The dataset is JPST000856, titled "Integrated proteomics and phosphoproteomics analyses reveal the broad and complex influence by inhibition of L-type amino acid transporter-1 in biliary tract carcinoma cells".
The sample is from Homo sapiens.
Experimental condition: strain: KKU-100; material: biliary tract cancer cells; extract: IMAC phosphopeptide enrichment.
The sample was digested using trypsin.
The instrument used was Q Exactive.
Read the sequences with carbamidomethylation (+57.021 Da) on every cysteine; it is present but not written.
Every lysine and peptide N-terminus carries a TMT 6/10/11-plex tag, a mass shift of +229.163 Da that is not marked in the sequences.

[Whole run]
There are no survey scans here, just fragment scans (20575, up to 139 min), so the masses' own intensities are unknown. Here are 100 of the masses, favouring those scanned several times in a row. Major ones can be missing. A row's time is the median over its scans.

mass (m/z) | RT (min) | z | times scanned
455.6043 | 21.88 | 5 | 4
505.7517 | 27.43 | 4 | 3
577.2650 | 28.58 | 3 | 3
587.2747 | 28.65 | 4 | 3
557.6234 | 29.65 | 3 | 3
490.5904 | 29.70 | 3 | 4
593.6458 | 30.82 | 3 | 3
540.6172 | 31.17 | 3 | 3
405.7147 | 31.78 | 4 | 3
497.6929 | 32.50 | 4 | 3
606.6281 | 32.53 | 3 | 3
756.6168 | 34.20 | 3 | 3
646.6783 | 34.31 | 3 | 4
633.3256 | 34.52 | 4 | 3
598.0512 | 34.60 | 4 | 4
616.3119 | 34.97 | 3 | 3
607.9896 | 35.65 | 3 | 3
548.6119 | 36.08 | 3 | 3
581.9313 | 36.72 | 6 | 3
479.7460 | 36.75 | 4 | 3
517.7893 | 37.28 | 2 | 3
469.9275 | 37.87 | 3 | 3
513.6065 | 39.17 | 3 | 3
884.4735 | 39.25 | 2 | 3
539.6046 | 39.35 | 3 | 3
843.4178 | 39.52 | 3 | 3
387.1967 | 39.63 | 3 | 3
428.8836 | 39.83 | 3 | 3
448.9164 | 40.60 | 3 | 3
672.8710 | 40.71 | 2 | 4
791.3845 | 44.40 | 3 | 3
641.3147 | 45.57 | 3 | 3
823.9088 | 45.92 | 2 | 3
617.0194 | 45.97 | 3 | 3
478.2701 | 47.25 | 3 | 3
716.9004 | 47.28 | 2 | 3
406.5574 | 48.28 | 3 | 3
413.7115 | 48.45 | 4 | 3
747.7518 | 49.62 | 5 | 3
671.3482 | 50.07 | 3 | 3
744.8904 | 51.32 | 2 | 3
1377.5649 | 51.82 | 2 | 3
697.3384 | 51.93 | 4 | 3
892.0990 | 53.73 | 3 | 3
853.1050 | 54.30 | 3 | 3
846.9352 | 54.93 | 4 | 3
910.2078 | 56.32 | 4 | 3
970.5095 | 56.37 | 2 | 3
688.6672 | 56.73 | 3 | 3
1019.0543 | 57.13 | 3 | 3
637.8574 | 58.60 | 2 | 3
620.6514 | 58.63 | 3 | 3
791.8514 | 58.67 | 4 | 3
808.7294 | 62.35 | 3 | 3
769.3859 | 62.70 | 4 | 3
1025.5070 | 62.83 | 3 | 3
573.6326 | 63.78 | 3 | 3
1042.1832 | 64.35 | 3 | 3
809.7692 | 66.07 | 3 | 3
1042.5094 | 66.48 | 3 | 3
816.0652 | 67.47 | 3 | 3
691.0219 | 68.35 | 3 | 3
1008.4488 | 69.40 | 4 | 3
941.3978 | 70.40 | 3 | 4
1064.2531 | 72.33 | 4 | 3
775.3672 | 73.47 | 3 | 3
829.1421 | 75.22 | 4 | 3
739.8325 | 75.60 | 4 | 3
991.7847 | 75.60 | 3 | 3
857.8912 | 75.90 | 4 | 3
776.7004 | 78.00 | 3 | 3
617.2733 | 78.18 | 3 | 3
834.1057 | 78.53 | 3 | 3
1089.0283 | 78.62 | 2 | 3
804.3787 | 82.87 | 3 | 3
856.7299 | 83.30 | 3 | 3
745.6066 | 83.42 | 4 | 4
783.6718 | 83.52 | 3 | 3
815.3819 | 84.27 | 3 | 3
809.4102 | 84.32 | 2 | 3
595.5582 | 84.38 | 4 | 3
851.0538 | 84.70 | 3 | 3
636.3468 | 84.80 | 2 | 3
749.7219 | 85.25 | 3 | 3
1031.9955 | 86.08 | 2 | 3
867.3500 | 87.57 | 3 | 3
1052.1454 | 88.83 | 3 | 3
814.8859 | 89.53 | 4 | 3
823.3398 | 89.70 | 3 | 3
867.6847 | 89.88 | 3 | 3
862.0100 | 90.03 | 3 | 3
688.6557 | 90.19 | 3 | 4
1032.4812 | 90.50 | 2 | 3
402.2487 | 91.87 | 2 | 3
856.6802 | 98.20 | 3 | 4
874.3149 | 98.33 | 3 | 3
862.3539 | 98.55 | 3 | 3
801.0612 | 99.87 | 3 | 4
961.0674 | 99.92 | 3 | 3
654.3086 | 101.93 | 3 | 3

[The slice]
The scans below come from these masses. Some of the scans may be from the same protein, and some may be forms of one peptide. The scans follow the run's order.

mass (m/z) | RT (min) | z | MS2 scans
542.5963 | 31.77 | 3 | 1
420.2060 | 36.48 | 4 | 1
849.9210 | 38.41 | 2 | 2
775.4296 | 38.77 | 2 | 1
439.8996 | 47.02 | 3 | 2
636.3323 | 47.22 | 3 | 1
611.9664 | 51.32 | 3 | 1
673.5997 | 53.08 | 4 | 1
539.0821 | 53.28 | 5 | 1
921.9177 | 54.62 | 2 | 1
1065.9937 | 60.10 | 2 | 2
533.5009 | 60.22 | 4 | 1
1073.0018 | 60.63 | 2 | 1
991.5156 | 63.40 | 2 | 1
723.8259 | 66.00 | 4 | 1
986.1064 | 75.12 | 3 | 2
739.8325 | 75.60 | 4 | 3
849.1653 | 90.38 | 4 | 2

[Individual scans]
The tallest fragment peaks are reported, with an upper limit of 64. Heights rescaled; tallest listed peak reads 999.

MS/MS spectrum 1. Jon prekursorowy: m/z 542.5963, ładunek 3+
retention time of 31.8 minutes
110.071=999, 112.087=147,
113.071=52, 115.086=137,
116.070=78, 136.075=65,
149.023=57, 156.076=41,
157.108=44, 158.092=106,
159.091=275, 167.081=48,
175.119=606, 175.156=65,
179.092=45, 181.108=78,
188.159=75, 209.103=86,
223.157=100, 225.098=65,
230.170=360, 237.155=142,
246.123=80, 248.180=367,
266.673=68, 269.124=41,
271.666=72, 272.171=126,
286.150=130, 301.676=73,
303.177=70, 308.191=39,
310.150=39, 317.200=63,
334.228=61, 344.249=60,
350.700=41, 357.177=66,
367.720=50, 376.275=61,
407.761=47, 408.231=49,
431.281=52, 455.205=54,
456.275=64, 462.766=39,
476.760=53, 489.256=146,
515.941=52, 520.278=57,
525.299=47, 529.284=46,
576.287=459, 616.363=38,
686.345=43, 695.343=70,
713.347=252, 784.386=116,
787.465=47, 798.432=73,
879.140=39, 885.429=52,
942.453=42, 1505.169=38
Best hit: SRS(ph)TTAHSWQR [probable, 90%]; alternatively SRST(ph)TAHSWQR [unlikely, 5%]
The doubt is over which residue is modified.
Explained peaks under the best match: 175.119 -> y1, 303.177 -> y2, 489.256 -> y3, 576.287 -> y4, 713.347 -> y5, 357.177 -> y5^2, 784.386 -> y6, 885.429 -> y7, 317.200 -> b1, 237.155 -> b2^2, 157.108 -> y1-H2O, 158.092 -> y1-NH3, 286.150 -> y2-NH3, 456.275 -> b2-NH3, 271.666 -> b3-H3PO4^2, 408.231 -> b6-H3PO4^2, 476.760 -> b7-H3PO4^2, 520.278 -> b8-H3PO4^2, 181.108 -> int(AH-CO), 209.103 -> int(AH), 225.098 -> int(HS), 310.150 -> int(TAH), 110.071 -> imm. H, 112.087 -> imm. R-NH3, 159.091 -> imm. W, 230.170 -> tag ion

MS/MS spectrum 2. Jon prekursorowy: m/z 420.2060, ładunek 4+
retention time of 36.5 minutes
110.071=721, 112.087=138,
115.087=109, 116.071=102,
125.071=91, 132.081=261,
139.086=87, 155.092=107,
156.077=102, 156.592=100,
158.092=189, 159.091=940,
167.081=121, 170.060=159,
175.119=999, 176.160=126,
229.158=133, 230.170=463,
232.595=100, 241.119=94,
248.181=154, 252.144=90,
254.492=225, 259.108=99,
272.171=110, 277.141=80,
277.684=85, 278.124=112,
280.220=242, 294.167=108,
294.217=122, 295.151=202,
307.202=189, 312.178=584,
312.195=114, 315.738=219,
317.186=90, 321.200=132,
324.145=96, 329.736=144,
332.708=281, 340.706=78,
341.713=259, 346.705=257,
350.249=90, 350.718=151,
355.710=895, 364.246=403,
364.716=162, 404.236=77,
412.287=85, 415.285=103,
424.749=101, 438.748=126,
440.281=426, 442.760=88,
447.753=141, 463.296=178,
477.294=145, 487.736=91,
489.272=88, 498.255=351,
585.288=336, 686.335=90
Best hit: ARPSS(ph)PSTSWHR [likely, 75%]; alternatively ARPS(ph)SPSTSWHR [unlikely, 20%]
The doubt is over which residue is modified.
Explained peaks under the best match: 175.119 -> y1, 312.178 -> y2, 156.592 -> y2^2, 498.255 -> y3, 585.288 -> y4, 686.335 -> y5, 229.158 -> b2^2, 277.684 -> b3^2, 321.200 -> b4^2, 158.092 -> y1-NH3, 294.167 -> y2-H2O, 295.151 -> y2-NH3, 241.119 -> y3-NH3^2, 440.281 -> b2-NH3, 312.195 -> b4-H2O^2, 355.710 -> b5-H3PO4^2, 404.236 -> b6-H3PO4^2, 447.753 -> b7-H3PO4^2, 487.736 -> b7-H2O^2, 324.145 -> int(WH), 110.071 -> imm. H, 112.087 -> imm. R-NH3, 159.091 -> imm. W, 230.170 -> tag ion

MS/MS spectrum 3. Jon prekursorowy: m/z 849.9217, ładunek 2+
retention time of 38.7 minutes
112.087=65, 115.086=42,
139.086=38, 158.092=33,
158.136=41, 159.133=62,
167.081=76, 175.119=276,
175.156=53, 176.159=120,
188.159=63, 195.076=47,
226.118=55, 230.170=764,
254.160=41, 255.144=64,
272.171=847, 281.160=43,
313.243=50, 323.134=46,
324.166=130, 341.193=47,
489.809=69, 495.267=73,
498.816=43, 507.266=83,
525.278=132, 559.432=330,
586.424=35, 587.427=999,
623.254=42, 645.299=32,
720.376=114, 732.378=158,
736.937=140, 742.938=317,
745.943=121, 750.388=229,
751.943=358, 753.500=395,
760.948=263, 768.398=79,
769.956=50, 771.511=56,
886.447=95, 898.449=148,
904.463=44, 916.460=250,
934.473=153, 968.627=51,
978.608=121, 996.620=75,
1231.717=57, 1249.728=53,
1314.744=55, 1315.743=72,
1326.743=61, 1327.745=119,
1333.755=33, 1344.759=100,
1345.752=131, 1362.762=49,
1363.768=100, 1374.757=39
Best hit: KPS(ph)PQPSS(ph)PR [confident, 98%]
Explained peaks: 175.119 -> y1, 272.171 -> y2, 623.254 -> y5, 587.427 -> b1, 158.092 -> y1-NH3, 254.160 -> y2-H2O, 255.144 -> y2-NH3, 341.193 -> y3-H3PO4, 525.278 -> y5-H3PO4, 750.388 -> y7-H3PO4, 753.500 -> b3-H3PO4, 978.608 -> b5-H3PO4, 489.809 -> b5-H3PO4^2, 559.432 -> a1, 226.118 -> int(PQ), 112.087 -> imm. R-NH3, 230.170 -> tag ion

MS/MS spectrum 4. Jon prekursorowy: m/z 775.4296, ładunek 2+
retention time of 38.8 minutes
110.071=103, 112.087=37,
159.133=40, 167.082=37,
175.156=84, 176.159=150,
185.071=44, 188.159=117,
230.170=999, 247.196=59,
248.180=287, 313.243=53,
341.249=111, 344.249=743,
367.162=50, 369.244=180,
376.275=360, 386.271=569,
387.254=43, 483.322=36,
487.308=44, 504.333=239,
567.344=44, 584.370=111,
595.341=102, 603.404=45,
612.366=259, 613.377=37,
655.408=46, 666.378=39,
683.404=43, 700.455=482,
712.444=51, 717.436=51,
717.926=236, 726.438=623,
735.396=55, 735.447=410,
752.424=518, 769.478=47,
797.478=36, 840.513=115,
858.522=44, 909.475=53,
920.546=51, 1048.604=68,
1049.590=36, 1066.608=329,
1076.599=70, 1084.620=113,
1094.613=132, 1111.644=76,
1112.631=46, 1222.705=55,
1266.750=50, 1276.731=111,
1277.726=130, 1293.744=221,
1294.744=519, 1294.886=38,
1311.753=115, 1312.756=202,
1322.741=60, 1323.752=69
Best hit: RPEAS(ph)PVQK [confident, 99%]
Explained peaks: 376.275 -> y1, 504.333 -> y2, 603.404 -> y3, 700.455 -> y4, 386.271 -> b1, 483.322 -> b2, 612.366 -> b3, 683.404 -> b4, 487.308 -> y2-NH3, 769.478 -> y5-H3PO4, 840.513 -> y6-H3PO4, 1066.608 -> y8-H3PO4, 595.341 -> b3-NH3, 666.378 -> b4-NH3, 752.424 -> b5-H3PO4, 1076.599 -> b8-H3PO4, 584.370 -> a3, 655.408 -> a4, 726.438 -> precursor-H3PO4^2, 112.087 -> imm. R-NH3, 230.170 -> tag ion

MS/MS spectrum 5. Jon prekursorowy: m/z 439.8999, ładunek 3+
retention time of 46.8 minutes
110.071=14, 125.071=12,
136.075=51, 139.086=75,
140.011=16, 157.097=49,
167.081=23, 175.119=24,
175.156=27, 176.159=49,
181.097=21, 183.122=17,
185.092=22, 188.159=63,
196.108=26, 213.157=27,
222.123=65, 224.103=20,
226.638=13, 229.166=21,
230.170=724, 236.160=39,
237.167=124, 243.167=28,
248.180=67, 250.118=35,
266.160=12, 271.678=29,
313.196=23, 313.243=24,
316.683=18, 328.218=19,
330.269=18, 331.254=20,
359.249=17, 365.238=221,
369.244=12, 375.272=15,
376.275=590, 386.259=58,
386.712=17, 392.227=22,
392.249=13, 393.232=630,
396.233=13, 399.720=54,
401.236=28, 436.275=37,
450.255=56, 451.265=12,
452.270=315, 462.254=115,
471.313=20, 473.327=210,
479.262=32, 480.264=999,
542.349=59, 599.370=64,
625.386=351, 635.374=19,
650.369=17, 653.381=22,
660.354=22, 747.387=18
Best hit: YSPTS(ph)PK [confident, 98%]
Explained peaks: 376.275 -> y1, 473.327 -> y2, 237.167 -> y2^2, 393.232 -> b1, 480.264 -> b2, 359.249 -> y1-NH3, 542.349 -> y3-H3PO4, 271.678 -> y3-H3PO4^2, 462.254 -> b2-H2O, 660.354 -> b4-H2O, 747.387 -> b5-H3PO4, 365.238 -> a1, 452.270 -> a2, 157.097 -> int(SP-CO), 167.081 -> int(SP-H2O), 185.092 -> int(SP), 136.075 -> imm. Y, 230.170 -> tag ion

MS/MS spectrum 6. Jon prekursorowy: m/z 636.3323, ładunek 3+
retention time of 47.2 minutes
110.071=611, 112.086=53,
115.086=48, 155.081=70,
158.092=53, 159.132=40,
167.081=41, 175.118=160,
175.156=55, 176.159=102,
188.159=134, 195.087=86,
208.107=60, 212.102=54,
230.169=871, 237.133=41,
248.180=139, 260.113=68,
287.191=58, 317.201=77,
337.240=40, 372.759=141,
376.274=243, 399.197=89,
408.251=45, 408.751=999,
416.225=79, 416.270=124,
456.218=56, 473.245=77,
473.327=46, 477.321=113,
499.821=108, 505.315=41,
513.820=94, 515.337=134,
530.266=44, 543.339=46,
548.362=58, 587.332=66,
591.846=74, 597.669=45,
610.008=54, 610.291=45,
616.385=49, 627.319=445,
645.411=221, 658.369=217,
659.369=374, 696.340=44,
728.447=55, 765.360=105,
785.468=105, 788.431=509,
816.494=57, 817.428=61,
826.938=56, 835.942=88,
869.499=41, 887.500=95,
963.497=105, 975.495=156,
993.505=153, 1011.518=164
Best hit: GGKDPLSS(ph)PGGPGSR [probable, 90%]; alternatively GGKDPLS(ph)SPGGPGSR [unlikely, 10%]
The doubt is over which residue is modified.
Explained peaks under the best match: 175.118 -> y1, 416.225 -> y4, 473.245 -> y5, 530.266 -> y6, 627.319 -> y7, 287.191 -> b1, 816.494 -> b4, 408.751 -> b4^2, 513.820 -> b6^2, 158.092 -> y1-NH3, 399.197 -> y4-NH3, 456.218 -> y5-NH3, 610.291 -> y7-NH3, 696.340 -> y8-H3PO4, 993.505 -> y11-H3PO4, 591.846 -> b8-H3PO4^2, 212.102 -> int(PGG), 112.086 -> imm. R-NH3, 230.169 -> tag ion

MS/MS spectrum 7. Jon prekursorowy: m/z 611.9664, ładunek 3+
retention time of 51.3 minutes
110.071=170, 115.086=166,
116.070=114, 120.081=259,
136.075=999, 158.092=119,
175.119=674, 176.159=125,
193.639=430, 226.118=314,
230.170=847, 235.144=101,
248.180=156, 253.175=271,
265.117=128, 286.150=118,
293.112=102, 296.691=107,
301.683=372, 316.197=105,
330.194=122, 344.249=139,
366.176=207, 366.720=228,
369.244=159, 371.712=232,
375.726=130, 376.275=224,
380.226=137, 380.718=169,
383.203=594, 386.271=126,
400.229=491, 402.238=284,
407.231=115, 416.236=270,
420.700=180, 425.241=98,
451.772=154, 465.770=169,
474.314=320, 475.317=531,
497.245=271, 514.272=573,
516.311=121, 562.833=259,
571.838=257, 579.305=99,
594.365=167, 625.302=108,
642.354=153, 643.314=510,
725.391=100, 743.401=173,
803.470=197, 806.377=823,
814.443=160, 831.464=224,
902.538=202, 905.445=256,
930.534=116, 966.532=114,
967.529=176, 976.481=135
Best hit: RFS(ph)GTAVYENPQR [confident, 98%]
Explained peaks: 175.119 -> y1, 400.229 -> y3, 514.272 -> y4, 643.314 -> y5, 806.377 -> y6, 905.445 -> y7, 976.481 -> y8, 386.271 -> b1, 193.639 -> b1^2, 158.092 -> y1-NH3, 286.150 -> y2-NH3, 383.203 -> y3-NH3, 497.245 -> y4-NH3, 625.302 -> y5-H2O, 516.311 -> b2-NH3, 301.683 -> b3-H3PO4^2, 330.194 -> b4-H3PO4^2, 380.718 -> b5-H3PO4^2, 420.700 -> b5-H2O^2, 831.464 -> b6-H3PO4, 416.236 -> b6-H3PO4^2, 930.534 -> b7-H3PO4, 465.770 -> b7-H3PO4^2, 579.305 -> precursor-H3PO4^3, 226.118 -> int(PQ), 265.117 -> int(YE-CO), 293.112 -> int(YE), 120.081 -> imm. F, 136.075 -> imm. Y, 230.170 -> tag ion

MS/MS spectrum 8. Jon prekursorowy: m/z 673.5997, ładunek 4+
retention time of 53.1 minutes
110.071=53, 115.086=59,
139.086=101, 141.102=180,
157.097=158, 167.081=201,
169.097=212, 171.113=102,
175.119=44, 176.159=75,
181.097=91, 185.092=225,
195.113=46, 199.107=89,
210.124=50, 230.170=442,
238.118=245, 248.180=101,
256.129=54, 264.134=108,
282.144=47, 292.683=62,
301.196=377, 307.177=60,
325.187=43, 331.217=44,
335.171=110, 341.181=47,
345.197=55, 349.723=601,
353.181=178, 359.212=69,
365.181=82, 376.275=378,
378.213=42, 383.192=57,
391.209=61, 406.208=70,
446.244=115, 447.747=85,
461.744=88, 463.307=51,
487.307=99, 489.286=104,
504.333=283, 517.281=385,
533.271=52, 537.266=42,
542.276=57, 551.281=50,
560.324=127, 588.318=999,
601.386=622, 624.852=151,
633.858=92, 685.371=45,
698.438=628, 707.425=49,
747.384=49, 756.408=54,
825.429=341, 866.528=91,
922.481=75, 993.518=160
Best hit: ESAAPAS(ph)PAPSPAPSPTPAPPQK [probable, 95%]
Explained peaks: 376.275 -> y1, 504.333 -> y2, 601.386 -> y3, 301.196 -> y3^2, 698.438 -> y4, 349.723 -> y4^2, 866.528 -> y6, 359.212 -> b1, 446.244 -> b2, 517.281 -> b3, 588.318 -> b4, 685.371 -> b5, 756.408 -> b6, 487.307 -> y2-NH3, 292.683 -> y3-NH3^2, 825.429 -> b7-H3PO4, 922.481 -> b8-H3PO4, 993.518 -> b9-H3PO4, 331.217 -> a1, 489.286 -> a3, 560.324 -> a4, 141.102 -> int(AP-CO), 157.097 -> int(PS-CO), 167.081 -> int(PS-H2O), 169.097 -> int(AP), 171.113 -> int(PT-CO), 181.097 -> int(PT-H2O), 185.092 -> int(PS), 195.113 -> int(PP), 199.107 -> int(PT), 238.118 -> int(APS-H2O), 256.129 -> int(APS), 264.134 -> int(PSP-H2O), 282.144 -> int(PSP), 353.181 -> int(PAPS), 383.192 -> int(PSPT), 537.266 -> int(PSPAPS), 551.281 -> int(PAPSPT), 230.170 -> tag ion

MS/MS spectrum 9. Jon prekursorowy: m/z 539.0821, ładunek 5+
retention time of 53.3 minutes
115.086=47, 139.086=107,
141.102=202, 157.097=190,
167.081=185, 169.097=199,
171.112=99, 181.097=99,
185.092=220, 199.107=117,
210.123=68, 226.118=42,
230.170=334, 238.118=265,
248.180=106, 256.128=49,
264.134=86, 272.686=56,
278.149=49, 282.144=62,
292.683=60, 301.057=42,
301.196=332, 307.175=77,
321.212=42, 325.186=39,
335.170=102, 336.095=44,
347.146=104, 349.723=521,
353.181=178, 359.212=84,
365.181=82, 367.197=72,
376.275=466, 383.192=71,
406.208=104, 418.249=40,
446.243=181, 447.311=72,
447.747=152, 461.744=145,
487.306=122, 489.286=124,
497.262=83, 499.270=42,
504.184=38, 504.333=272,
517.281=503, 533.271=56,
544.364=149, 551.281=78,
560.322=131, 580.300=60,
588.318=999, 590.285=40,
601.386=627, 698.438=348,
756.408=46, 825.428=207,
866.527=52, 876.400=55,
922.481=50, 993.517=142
The same neutral mass as scan 8, in a different charge state and at about the same time. The peaks in common include that scan's b6, y1, y2, y3, y3^2, y4, y4^2 and y6.
Best hit: ESAAPAS(ph)PAPSPAPSPTPAPPQK [confident, 98%]
Explained peaks: 376.275 -> y1, 504.333 -> y2, 601.386 -> y3, 301.196 -> y3^2, 698.438 -> y4, 349.723 -> y4^2, 866.527 -> y6, 359.212 -> b1, 446.243 -> b2, 517.281 -> b3, 588.318 -> b4, 756.408 -> b6, 487.306 -> y2-NH3, 292.683 -> y3-NH3^2, 499.270 -> b3-H2O, 825.428 -> b7-H3PO4, 922.481 -> b8-H3PO4, 993.517 -> b9-H3PO4, 418.249 -> a2, 489.286 -> a3, 560.322 -> a4, 141.102 -> int(AP-CO), 157.097 -> int(PS-CO), 167.081 -> int(PS-H2O), 169.097 -> int(AP), 171.112 -> int(PT-CO), 181.097 -> int(PT-H2O), 185.092 -> int(PS), 199.107 -> int(PT), 226.118 -> int(PQ), 238.118 -> int(APS-H2O), 256.128 -> int(APS), 264.134 -> int(PSP-H2O), 282.144 -> int(PSP), 336.095 -> int(PAS(ph)), 353.181 -> int(PAPS), 367.197 -> int(PTPA), 383.192 -> int(PSPT), 504.184 -> int(PAS(ph)PA), 551.281 -> int(PAPSPT), 230.170 -> tag ion

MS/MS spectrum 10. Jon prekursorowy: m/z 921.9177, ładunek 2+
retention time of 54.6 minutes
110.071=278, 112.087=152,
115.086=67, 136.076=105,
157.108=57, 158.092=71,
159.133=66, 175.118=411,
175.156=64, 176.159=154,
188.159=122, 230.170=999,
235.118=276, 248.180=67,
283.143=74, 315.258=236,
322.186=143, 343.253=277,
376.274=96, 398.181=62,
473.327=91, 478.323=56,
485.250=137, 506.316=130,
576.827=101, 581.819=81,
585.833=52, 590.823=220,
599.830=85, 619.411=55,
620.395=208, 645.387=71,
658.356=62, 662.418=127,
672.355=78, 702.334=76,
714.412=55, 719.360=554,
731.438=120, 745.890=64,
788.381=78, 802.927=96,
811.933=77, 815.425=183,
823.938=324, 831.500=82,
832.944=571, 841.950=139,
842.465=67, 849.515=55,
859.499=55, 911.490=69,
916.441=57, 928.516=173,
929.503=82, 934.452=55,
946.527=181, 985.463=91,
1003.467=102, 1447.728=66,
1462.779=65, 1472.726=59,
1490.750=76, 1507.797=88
Best hit: IYRS(ph)QS(ph)PHYFR [confident, 99%]
Explained peaks: 175.118 -> y1, 322.186 -> y2, 485.250 -> y3, 719.360 -> y5, 343.253 -> b1, 506.316 -> b2, 662.418 -> b3, 157.108 -> y1-H2O, 158.092 -> y1-NH3, 702.334 -> y5-NH3, 788.381 -> y6-H3PO4, 916.441 -> y7-H3PO4, 645.387 -> b3-NH3, 731.438 -> b4-H3PO4, 859.499 -> b5-H3PO4, 315.258 -> a1, 478.323 -> a2, 398.181 -> int(PHY), 110.071 -> imm. H, 112.087 -> imm. R-NH3, 136.076 -> imm. Y, 230.170 -> tag ion

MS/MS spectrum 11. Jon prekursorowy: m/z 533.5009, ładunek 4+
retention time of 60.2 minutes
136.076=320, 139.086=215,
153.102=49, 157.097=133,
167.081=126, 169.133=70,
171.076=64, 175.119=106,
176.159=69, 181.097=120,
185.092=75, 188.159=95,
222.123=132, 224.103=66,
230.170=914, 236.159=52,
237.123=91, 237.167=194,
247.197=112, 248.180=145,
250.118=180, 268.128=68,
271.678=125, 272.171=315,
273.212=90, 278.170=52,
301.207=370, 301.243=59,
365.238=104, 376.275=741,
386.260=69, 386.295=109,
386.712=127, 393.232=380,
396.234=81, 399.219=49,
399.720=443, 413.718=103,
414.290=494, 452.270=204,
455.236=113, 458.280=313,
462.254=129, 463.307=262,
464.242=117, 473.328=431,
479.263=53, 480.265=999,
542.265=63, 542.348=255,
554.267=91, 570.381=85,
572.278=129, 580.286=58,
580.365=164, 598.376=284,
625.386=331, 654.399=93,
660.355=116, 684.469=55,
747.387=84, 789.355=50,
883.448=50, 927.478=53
Best hit: YSPTS(ph)PTYSPTS(ph)PK [unlikely, 35%]; alternatively YSPTSPTYS(ph)PTS(ph)PK [unlikely, 25%]; alternatively YSPTSPTYSPT(ph)S(ph)PK [unlikely, 10%]; alternatively YSPT(ph)SPTYSPTS(ph)PK [unlikely, 5%]; alternatively anything else [unlikely, 25%]
The doubt is over which residue is modified.
Explained peaks under the best match: 376.275 -> y1, 473.328 -> y2, 237.167 -> y2^2, 393.232 -> b1, 480.265 -> b2, 542.348 -> y3-H3PO4, 271.678 -> y3-H3PO4^2, 462.254 -> b2-H2O, 660.355 -> b4-H2O, 747.387 -> b5-H3PO4, 365.238 -> a1, 452.270 -> a2, 136.076 -> imm. Y, 230.170 -> tag ion

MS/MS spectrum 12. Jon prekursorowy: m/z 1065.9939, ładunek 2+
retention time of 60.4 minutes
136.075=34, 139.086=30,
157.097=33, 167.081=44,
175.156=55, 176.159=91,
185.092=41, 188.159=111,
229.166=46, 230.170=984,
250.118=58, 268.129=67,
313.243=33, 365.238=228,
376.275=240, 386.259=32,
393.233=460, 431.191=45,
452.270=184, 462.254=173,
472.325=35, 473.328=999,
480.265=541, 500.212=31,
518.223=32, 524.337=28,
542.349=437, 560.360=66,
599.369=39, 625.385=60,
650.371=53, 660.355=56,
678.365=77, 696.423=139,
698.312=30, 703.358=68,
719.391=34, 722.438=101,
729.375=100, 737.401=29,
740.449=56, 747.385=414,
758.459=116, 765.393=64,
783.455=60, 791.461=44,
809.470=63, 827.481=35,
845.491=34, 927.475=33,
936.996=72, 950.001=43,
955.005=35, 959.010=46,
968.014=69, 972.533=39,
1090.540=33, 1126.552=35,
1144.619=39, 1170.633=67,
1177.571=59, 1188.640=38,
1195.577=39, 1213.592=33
Best hit: YSPTS(ph)PTYS(ph)PTSPK [possible, 50%]; alternatively YSPTS(ph)PT(ph)YSPTSPK [unlikely, 25%]; alternatively YSPTS(ph)PTYSPTS(ph)PK [unlikely, 10%]; alternatively YSPTS(ph)PTYSPT(ph)SPK [unlikely, 5%]; alternatively anything else [unlikely, 10%]
The doubt is over which residue is modified.
Explained peaks under the best match: 376.275 -> y1, 473.328 -> y2, 560.360 -> y3, 758.459 -> y5, 393.233 -> b1, 480.265 -> b2, 678.365 -> b4, 542.349 -> y3-H2O, 740.449 -> y5-H2O, 827.481 -> y6-H3PO4, 1188.640 -> y9-H3PO4, 462.254 -> b2-H2O, 660.355 -> b4-H2O, 747.385 -> b5-H3PO4, 365.238 -> a1, 452.270 -> a2, 650.371 -> a4, 157.097 -> int(SP-CO), 167.081 -> int(SP-H2O), 185.092 -> int(SP), 136.075 -> imm. Y, 230.170 -> tag ion

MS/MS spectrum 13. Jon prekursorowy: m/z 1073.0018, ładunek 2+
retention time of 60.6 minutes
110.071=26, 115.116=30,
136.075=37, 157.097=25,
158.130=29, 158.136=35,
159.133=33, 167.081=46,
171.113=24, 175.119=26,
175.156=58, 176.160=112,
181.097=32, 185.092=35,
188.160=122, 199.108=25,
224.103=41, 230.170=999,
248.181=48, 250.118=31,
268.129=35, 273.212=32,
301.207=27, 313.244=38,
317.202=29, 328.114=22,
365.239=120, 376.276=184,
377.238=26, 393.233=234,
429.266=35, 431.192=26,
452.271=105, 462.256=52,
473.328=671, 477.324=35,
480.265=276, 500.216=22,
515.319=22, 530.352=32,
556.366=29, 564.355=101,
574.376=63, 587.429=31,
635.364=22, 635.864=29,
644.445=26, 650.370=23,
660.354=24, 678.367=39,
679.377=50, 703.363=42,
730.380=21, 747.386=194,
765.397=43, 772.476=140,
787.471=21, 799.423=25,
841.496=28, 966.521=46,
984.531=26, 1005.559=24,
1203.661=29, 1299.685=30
Best hit: YSPTSPT(ph)YS(ph)PTTPK [possible, 55%]; alternatively YSPTSPTY(ph)S(ph)PTTPK [unlikely, 25%]; alternatively YSPTS(ph)PTYS(ph)PTTPK [unlikely, 15%]
The doubt is over which residue is modified.
Explained peaks under the best match: 376.276 -> y1, 473.328 -> y2, 574.376 -> y3, 772.476 -> y5, 393.233 -> b1, 480.265 -> b2, 678.367 -> b4, 765.397 -> b5, 556.366 -> y3-H2O, 841.496 -> y6-H3PO4, 462.256 -> b2-H2O, 660.354 -> b4-H2O, 747.386 -> b5-H2O, 365.239 -> a1, 452.271 -> a2, 650.370 -> a4, 157.097 -> int(SP-CO), 167.081 -> int(SP-H2O), 171.113 -> int(PT-CO), 181.097 -> int(PT-H2O), 185.092 -> int(SP), 199.108 -> int(PT), 136.075 -> imm. Y, 230.170 -> tag ion

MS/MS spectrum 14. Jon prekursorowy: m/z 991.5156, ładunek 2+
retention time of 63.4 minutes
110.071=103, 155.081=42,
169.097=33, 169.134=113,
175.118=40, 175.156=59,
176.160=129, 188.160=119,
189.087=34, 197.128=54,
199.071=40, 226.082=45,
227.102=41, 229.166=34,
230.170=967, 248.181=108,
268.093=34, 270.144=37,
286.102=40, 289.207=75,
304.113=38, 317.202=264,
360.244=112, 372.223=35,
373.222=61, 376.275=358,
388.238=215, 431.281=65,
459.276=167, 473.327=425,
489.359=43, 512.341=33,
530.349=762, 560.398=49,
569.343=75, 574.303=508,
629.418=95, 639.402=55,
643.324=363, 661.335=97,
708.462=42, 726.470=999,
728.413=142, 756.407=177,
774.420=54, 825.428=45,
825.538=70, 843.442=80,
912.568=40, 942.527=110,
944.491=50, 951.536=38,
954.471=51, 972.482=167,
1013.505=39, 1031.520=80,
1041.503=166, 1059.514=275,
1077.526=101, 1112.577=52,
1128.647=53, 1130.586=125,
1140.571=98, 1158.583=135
Best hit: SAADSIS(ph)ESVPVGPK [probable, 85%]; alternatively SAADS(ph)ISESVPVGPK [unlikely, 10%]
The doubt is over which residue is modified.
Explained peaks under the best match: 376.275 -> y1, 473.327 -> y2, 530.349 -> y3, 629.418 -> y4, 726.470 -> y5, 825.538 -> y6, 912.568 -> y7, 317.202 -> b1, 388.238 -> b2, 459.276 -> b3, 574.303 -> b4, 661.335 -> b5, 774.420 -> b6, 512.341 -> y3-H2O, 643.324 -> b5-H2O, 756.407 -> b6-H2O, 843.442 -> b7-H3PO4, 972.482 -> b8-H3PO4, 1059.514 -> b9-H3PO4, 1158.583 -> b10-H3PO4, 289.207 -> a1, 360.244 -> a2, 431.281 -> a3, 942.527 -> precursor-H3PO4^2, 155.081 -> int(GP), 169.134 -> int(VP-CO), 197.128 -> int(VP), 230.170 -> tag ion

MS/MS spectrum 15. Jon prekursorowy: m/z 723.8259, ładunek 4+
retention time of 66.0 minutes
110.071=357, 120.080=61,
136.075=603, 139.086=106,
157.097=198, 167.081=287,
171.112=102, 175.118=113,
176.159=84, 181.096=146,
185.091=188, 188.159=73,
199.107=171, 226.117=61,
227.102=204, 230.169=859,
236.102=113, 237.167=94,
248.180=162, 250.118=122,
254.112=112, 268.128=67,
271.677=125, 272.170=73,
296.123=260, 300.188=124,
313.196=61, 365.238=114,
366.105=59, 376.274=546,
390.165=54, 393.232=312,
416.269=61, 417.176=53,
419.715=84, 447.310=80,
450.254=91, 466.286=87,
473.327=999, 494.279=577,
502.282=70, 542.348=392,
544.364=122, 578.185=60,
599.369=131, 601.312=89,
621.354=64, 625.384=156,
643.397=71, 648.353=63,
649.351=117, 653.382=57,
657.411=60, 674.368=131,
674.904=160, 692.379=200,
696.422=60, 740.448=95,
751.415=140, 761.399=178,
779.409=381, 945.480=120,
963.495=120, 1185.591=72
Best hit: YTPTSPSYSPSSPEYT(ph)PTS(ph)PK [possible, 40%]; alternatively YTPTSPSYS(ph)PSSPEYTPTS(ph)PK [unlikely, 20%]; alternatively YTPTSPSYSPSS(ph)PEYTPTS(ph)PK [unlikely, 20%]; alternatively YTPTSPSYSPSSPEY(ph)TPTS(ph)PK [unlikely, 5%]; alternatively anything else [unlikely, 15%]
The doubt is over which residue is modified.
Explained peaks under the best match: 376.274 -> y1, 473.327 -> y2, 237.167 -> y2^2, 419.715 -> y5^2, 393.232 -> b1, 494.279 -> b2, 692.379 -> b4, 779.409 -> b5, 963.495 -> b7, 542.348 -> y3-H3PO4, 271.677 -> y3-H3PO4^2, 643.397 -> y4-H3PO4, 740.448 -> y5-H3PO4, 674.368 -> b4-H2O, 761.399 -> b5-H2O, 945.480 -> b7-H2O, 365.238 -> a1, 466.286 -> a2, 751.415 -> a5, 157.097 -> int(SP-CO), 167.081 -> int(SP-H2O), 171.112 -> int(TP-CO), 181.096 -> int(TP-H2O), 185.091 -> int(SP), 199.107 -> int(TP), 227.102 -> int(PE), 366.105 -> int(PTS(ph)), 390.165 -> int(PEY), 136.075 -> imm. Y, 230.169 -> tag ion

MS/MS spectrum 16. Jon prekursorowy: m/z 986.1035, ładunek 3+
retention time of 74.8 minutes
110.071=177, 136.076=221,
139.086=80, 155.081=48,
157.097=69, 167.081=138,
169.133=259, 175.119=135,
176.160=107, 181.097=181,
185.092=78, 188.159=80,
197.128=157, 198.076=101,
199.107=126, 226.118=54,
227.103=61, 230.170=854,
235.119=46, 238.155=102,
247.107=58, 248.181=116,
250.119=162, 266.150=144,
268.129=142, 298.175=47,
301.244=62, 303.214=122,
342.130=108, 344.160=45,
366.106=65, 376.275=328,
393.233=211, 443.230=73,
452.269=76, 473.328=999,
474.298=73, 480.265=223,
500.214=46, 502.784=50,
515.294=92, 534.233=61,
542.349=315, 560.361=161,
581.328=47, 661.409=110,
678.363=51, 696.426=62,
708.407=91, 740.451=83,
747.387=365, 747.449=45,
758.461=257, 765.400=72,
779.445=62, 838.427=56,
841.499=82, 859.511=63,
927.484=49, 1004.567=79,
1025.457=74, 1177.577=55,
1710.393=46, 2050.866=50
Best hit: YSPTSPT(ph)YS(ph)PTSPVYT(ph)PTSPK [unlikely, 30%]; alternatively YSPTSPTY(ph)S(ph)PTSPVYT(ph)PTSPK [unlikely, 15%]; alternatively YSPTS(ph)PT(ph)YS(ph)PTSPVYTPTSPK [unlikely, 15%]; alternatively YSPTSPT(ph)YS(ph)PTS(ph)PVYTPTSPK [unlikely, 10%]; alternatively anything else [unlikely, 30%]
The doubt is over which residue is modified.
Explained peaks under the best match: 376.275 -> y1, 473.328 -> y2, 560.361 -> y3, 661.409 -> y4, 758.461 -> y5, 393.233 -> b1, 480.265 -> b2, 678.363 -> b4, 765.400 -> b5, 542.349 -> y3-H2O, 740.451 -> y5-H2O, 841.499 -> y6-H3PO4, 1004.567 -> y7-H3PO4, 502.784 -> y7-H3PO4^2, 747.387 -> b5-H2O, 1025.457 -> b7-H2O, 452.269 -> a2, 157.097 -> int(SP-CO), 167.081 -> int(SP-H2O), 169.133 -> int(PV-CO), 181.097 -> int(PT-H2O), 185.092 -> int(SP), 197.128 -> int(PV), 199.107 -> int(PT), 366.106 -> int(SPT(ph)), 136.076 -> imm. Y, 230.170 -> tag ion

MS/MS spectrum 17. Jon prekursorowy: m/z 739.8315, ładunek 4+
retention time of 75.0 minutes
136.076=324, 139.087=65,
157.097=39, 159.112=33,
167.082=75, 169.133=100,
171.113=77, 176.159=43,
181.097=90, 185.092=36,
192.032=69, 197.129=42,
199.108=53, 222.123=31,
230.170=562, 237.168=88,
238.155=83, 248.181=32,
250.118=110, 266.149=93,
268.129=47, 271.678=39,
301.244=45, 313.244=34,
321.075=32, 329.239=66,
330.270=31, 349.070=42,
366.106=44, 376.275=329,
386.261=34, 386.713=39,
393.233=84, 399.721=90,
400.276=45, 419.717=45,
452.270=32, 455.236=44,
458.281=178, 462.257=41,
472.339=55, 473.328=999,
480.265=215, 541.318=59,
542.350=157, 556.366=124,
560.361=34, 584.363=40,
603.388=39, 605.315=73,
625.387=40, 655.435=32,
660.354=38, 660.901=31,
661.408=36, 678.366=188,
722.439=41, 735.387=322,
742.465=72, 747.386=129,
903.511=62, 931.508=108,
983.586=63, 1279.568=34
Best hit: YSPTS(ph)PT(ph)YSPTSPVYTPTS(ph)PK [unlikely, 25%]; alternatively YSPTS(ph)PT(ph)YS(ph)PTSPVYTPTSPK [unlikely, 15%]; alternatively YSPTS(ph)PT(ph)YSPTSPVYT(ph)PTSPK [unlikely, 15%]; alternatively YSPTS(ph)PT(ph)YSPTS(ph)PVYTPTSPK [unlikely, 15%]; alternatively anything else [unlikely, 30%]
The doubt is over which residue is modified.
Explained peaks under the best match: 376.275 -> y1, 473.328 -> y2, 237.168 -> y2^2, 419.717 -> y5^2, 393.233 -> b1, 480.265 -> b2, 678.366 -> b4, 542.350 -> y3-H3PO4, 271.678 -> y3-H3PO4^2, 462.257 -> b2-H2O, 660.354 -> b4-H2O, 747.386 -> b5-H3PO4, 452.270 -> a2, 157.097 -> int(SP-CO), 167.082 -> int(SP-H2O), 169.133 -> int(PV-CO), 171.113 -> int(PT-CO), 181.097 -> int(PT-H2O), 185.092 -> int(SP), 197.129 -> int(PV), 199.108 -> int(PT), 366.106 -> int(PTS(ph)), 136.076 -> imm. Y, 230.170 -> tag ion

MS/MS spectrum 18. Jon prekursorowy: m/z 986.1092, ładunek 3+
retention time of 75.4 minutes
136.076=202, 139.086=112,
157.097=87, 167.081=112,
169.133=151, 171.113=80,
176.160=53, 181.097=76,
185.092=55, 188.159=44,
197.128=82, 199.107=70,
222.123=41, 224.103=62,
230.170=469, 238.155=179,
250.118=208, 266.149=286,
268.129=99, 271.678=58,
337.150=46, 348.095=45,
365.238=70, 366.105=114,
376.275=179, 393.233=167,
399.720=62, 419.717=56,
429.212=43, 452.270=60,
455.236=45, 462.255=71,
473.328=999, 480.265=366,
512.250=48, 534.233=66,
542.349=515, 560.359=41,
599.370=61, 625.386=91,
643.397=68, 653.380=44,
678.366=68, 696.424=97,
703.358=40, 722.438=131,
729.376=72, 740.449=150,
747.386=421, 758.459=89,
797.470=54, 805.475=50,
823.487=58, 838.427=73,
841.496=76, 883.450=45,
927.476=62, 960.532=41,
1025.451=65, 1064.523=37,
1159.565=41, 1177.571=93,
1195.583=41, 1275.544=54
Best hit: YSPTS(ph)PT(ph)YSPTSPVYTPT(ph)SPK [possible, 50%]; alternatively YSPTS(ph)PTY(ph)SPTSPVYTPT(ph)SPK [unlikely, 30%]; alternatively YSPTSPT(ph)Y(ph)SPTSPVYTPTS(ph)PK [unlikely, 5%]; alternatively anything else [unlikely, 15%]
The doubt is over which residue is modified.
Explained peaks under the best match: 376.275 -> y1, 473.328 -> y2, 560.359 -> y3, 838.427 -> y5, 419.717 -> y5^2, 393.233 -> b1, 480.265 -> b2, 678.366 -> b4, 542.349 -> y3-H2O, 271.678 -> y3-H2O^2, 643.397 -> y4-H3PO4, 740.449 -> y5-H3PO4, 841.496 -> y6-H3PO4, 462.255 -> b2-H2O, 747.386 -> b5-H3PO4, 1025.451 -> b7-H3PO4, 1275.544 -> b9-H3PO4, 365.238 -> a1, 452.270 -> a2, 157.097 -> int(SP-CO), 167.081 -> int(SP-H2O), 169.133 -> int(PV-CO), 171.113 -> int(PT-CO), 181.097 -> int(PT-H2O), 185.092 -> int(SP), 197.128 -> int(PV), 199.107 -> int(PT), 348.095 -> int(PTS(ph)-H2O), 366.105 -> int(PTS(ph)), 136.076 -> imm. Y, 230.170 -> tag ion

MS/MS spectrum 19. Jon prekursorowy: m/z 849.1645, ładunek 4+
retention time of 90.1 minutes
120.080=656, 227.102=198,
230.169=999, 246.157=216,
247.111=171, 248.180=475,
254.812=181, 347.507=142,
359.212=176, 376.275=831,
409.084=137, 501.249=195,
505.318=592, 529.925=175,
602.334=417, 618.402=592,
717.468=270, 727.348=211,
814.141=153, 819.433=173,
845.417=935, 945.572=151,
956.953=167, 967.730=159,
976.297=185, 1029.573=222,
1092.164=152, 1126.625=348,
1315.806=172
Best hit: ESGVAGDPWKEET(ph)DT(ph)DLEVVLEK [probable, 90%]
Explained peaks: 376.275 -> y1, 505.318 -> y2, 618.402 -> y3, 717.468 -> y4, 945.572 -> y6, 359.212 -> b1, 602.334 -> b4, 845.417 -> b7, 230.169 -> tag ion

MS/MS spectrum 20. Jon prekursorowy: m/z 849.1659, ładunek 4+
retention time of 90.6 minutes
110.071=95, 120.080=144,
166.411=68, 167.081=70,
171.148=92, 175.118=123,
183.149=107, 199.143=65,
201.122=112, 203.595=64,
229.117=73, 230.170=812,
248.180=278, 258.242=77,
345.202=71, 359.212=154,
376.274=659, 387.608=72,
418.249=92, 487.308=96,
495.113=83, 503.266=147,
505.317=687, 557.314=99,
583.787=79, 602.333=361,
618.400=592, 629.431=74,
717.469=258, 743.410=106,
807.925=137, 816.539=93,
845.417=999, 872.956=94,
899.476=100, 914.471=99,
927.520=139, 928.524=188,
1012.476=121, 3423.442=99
The same precursor as scan 19. The peaks in common include that scan's b1, b4, b7, y1, y2, y3 and y4.
Best hit: ESGVAGDPWKEET(ph)DT(ph)DLEVVLEK [confident, 99%]
Explained peaks: 376.274 -> y1, 505.317 -> y2, 618.400 -> y3, 717.469 -> y4, 816.539 -> y5, 1012.476 -> y22^3, 359.212 -> b1, 503.266 -> b3, 602.333 -> b4, 845.417 -> b7, 743.410 -> b10^2, 807.925 -> b11^2, 487.308 -> y2-H2O, 418.249 -> a2, 171.148 -> int(VV-CO), 199.143 -> int(VV), 201.122 -> int(DL-CO), 229.117 -> int(DL), 899.476 -> int(PWKEE), 230.170 -> tag ion

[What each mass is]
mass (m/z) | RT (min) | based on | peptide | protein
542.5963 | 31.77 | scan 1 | SRS(ph)TTAHSWQR (site uncertain) | GPATCH8
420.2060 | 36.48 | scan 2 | ARPSS(ph)PSTSWHR (site uncertain) | MAP7D1
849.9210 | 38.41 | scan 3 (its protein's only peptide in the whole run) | KPS(ph)PQPSS(ph)PR | CCNK (rests on one peptide)
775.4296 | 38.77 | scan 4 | RPEAS(ph)PVQK | MAP7D1
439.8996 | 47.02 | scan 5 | YSPTS(ph)PK | POLR2A
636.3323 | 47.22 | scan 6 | GGKDPLSS(ph)PGGPGSR (site uncertain) | EML3
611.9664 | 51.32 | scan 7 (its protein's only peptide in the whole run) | RFS(ph)GTAVYENPQR | ZNF518A (rests on one peptide)
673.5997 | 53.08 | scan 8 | ESAAPAS(ph)PAPSPAPSPTPAPPQK | MAP7D1
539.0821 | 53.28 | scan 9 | ESAAPAS(ph)PAPSPAPSPTPAPPQK | MAP7D1
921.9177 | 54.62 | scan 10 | IYRS(ph)QS(ph)PHYFR | GPATCH8
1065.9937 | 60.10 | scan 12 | YSPTS(ph)PTYS(ph)PTSPK (site uncertain) | POLR2A
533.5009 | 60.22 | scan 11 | YSPTS(ph)PTYSPTS(ph)PK (only a guess) | POLR2A, if the peptide is right
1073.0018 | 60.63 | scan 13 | YSPTSPT(ph)YS(ph)PTTPK (site uncertain) | POLR2A
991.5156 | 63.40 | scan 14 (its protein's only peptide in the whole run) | SAADSIS(ph)ESVPVGPK (site uncertain) | USP5 (rests on one peptide)
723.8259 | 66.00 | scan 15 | YTPTSPSYSPSSPEYT(ph)PTS(ph)PK (only a guess) | POLR2A, if the peptide is right
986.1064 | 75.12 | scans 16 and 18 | YSPTS(ph)PT(ph)YSPTSPVYTPT(ph)SPK (site uncertain) | POLR2A
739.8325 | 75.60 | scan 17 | YSPTS(ph)PT(ph)YSPTSPVYTPTS(ph)PK (only a guess) | POLR2A, if the peptide is right
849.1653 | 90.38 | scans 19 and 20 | ESGVAGDPWKEET(ph)DT(ph)DLEVVLEK | KNOP1

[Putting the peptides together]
- Scans 1 and 10: 2 peptides of G patch domain-containing protein 8 (GPATCH8, Q9UKJ3). These scans cover residues 974-984 and 1030-1040 of its 1502 residues.
- Scans 2, 4, 8 and 9: 3 peptides of MAP7 domain-containing protein 1 (MAP7D1, Q3KQU3). These scans cover residues 406-414, 465-476 and 538-560 of its 841 residues.
- Scans 5, 12, 13 and 18: 4 peptides of DNA-directed RNA polymerase II subunit RPB1 (POLR2A, P24928). These scans cover residues 1860-1866 and 1874-1922 of its 1970 residues. Scans 11, 15, 16 and 17 may belong here too.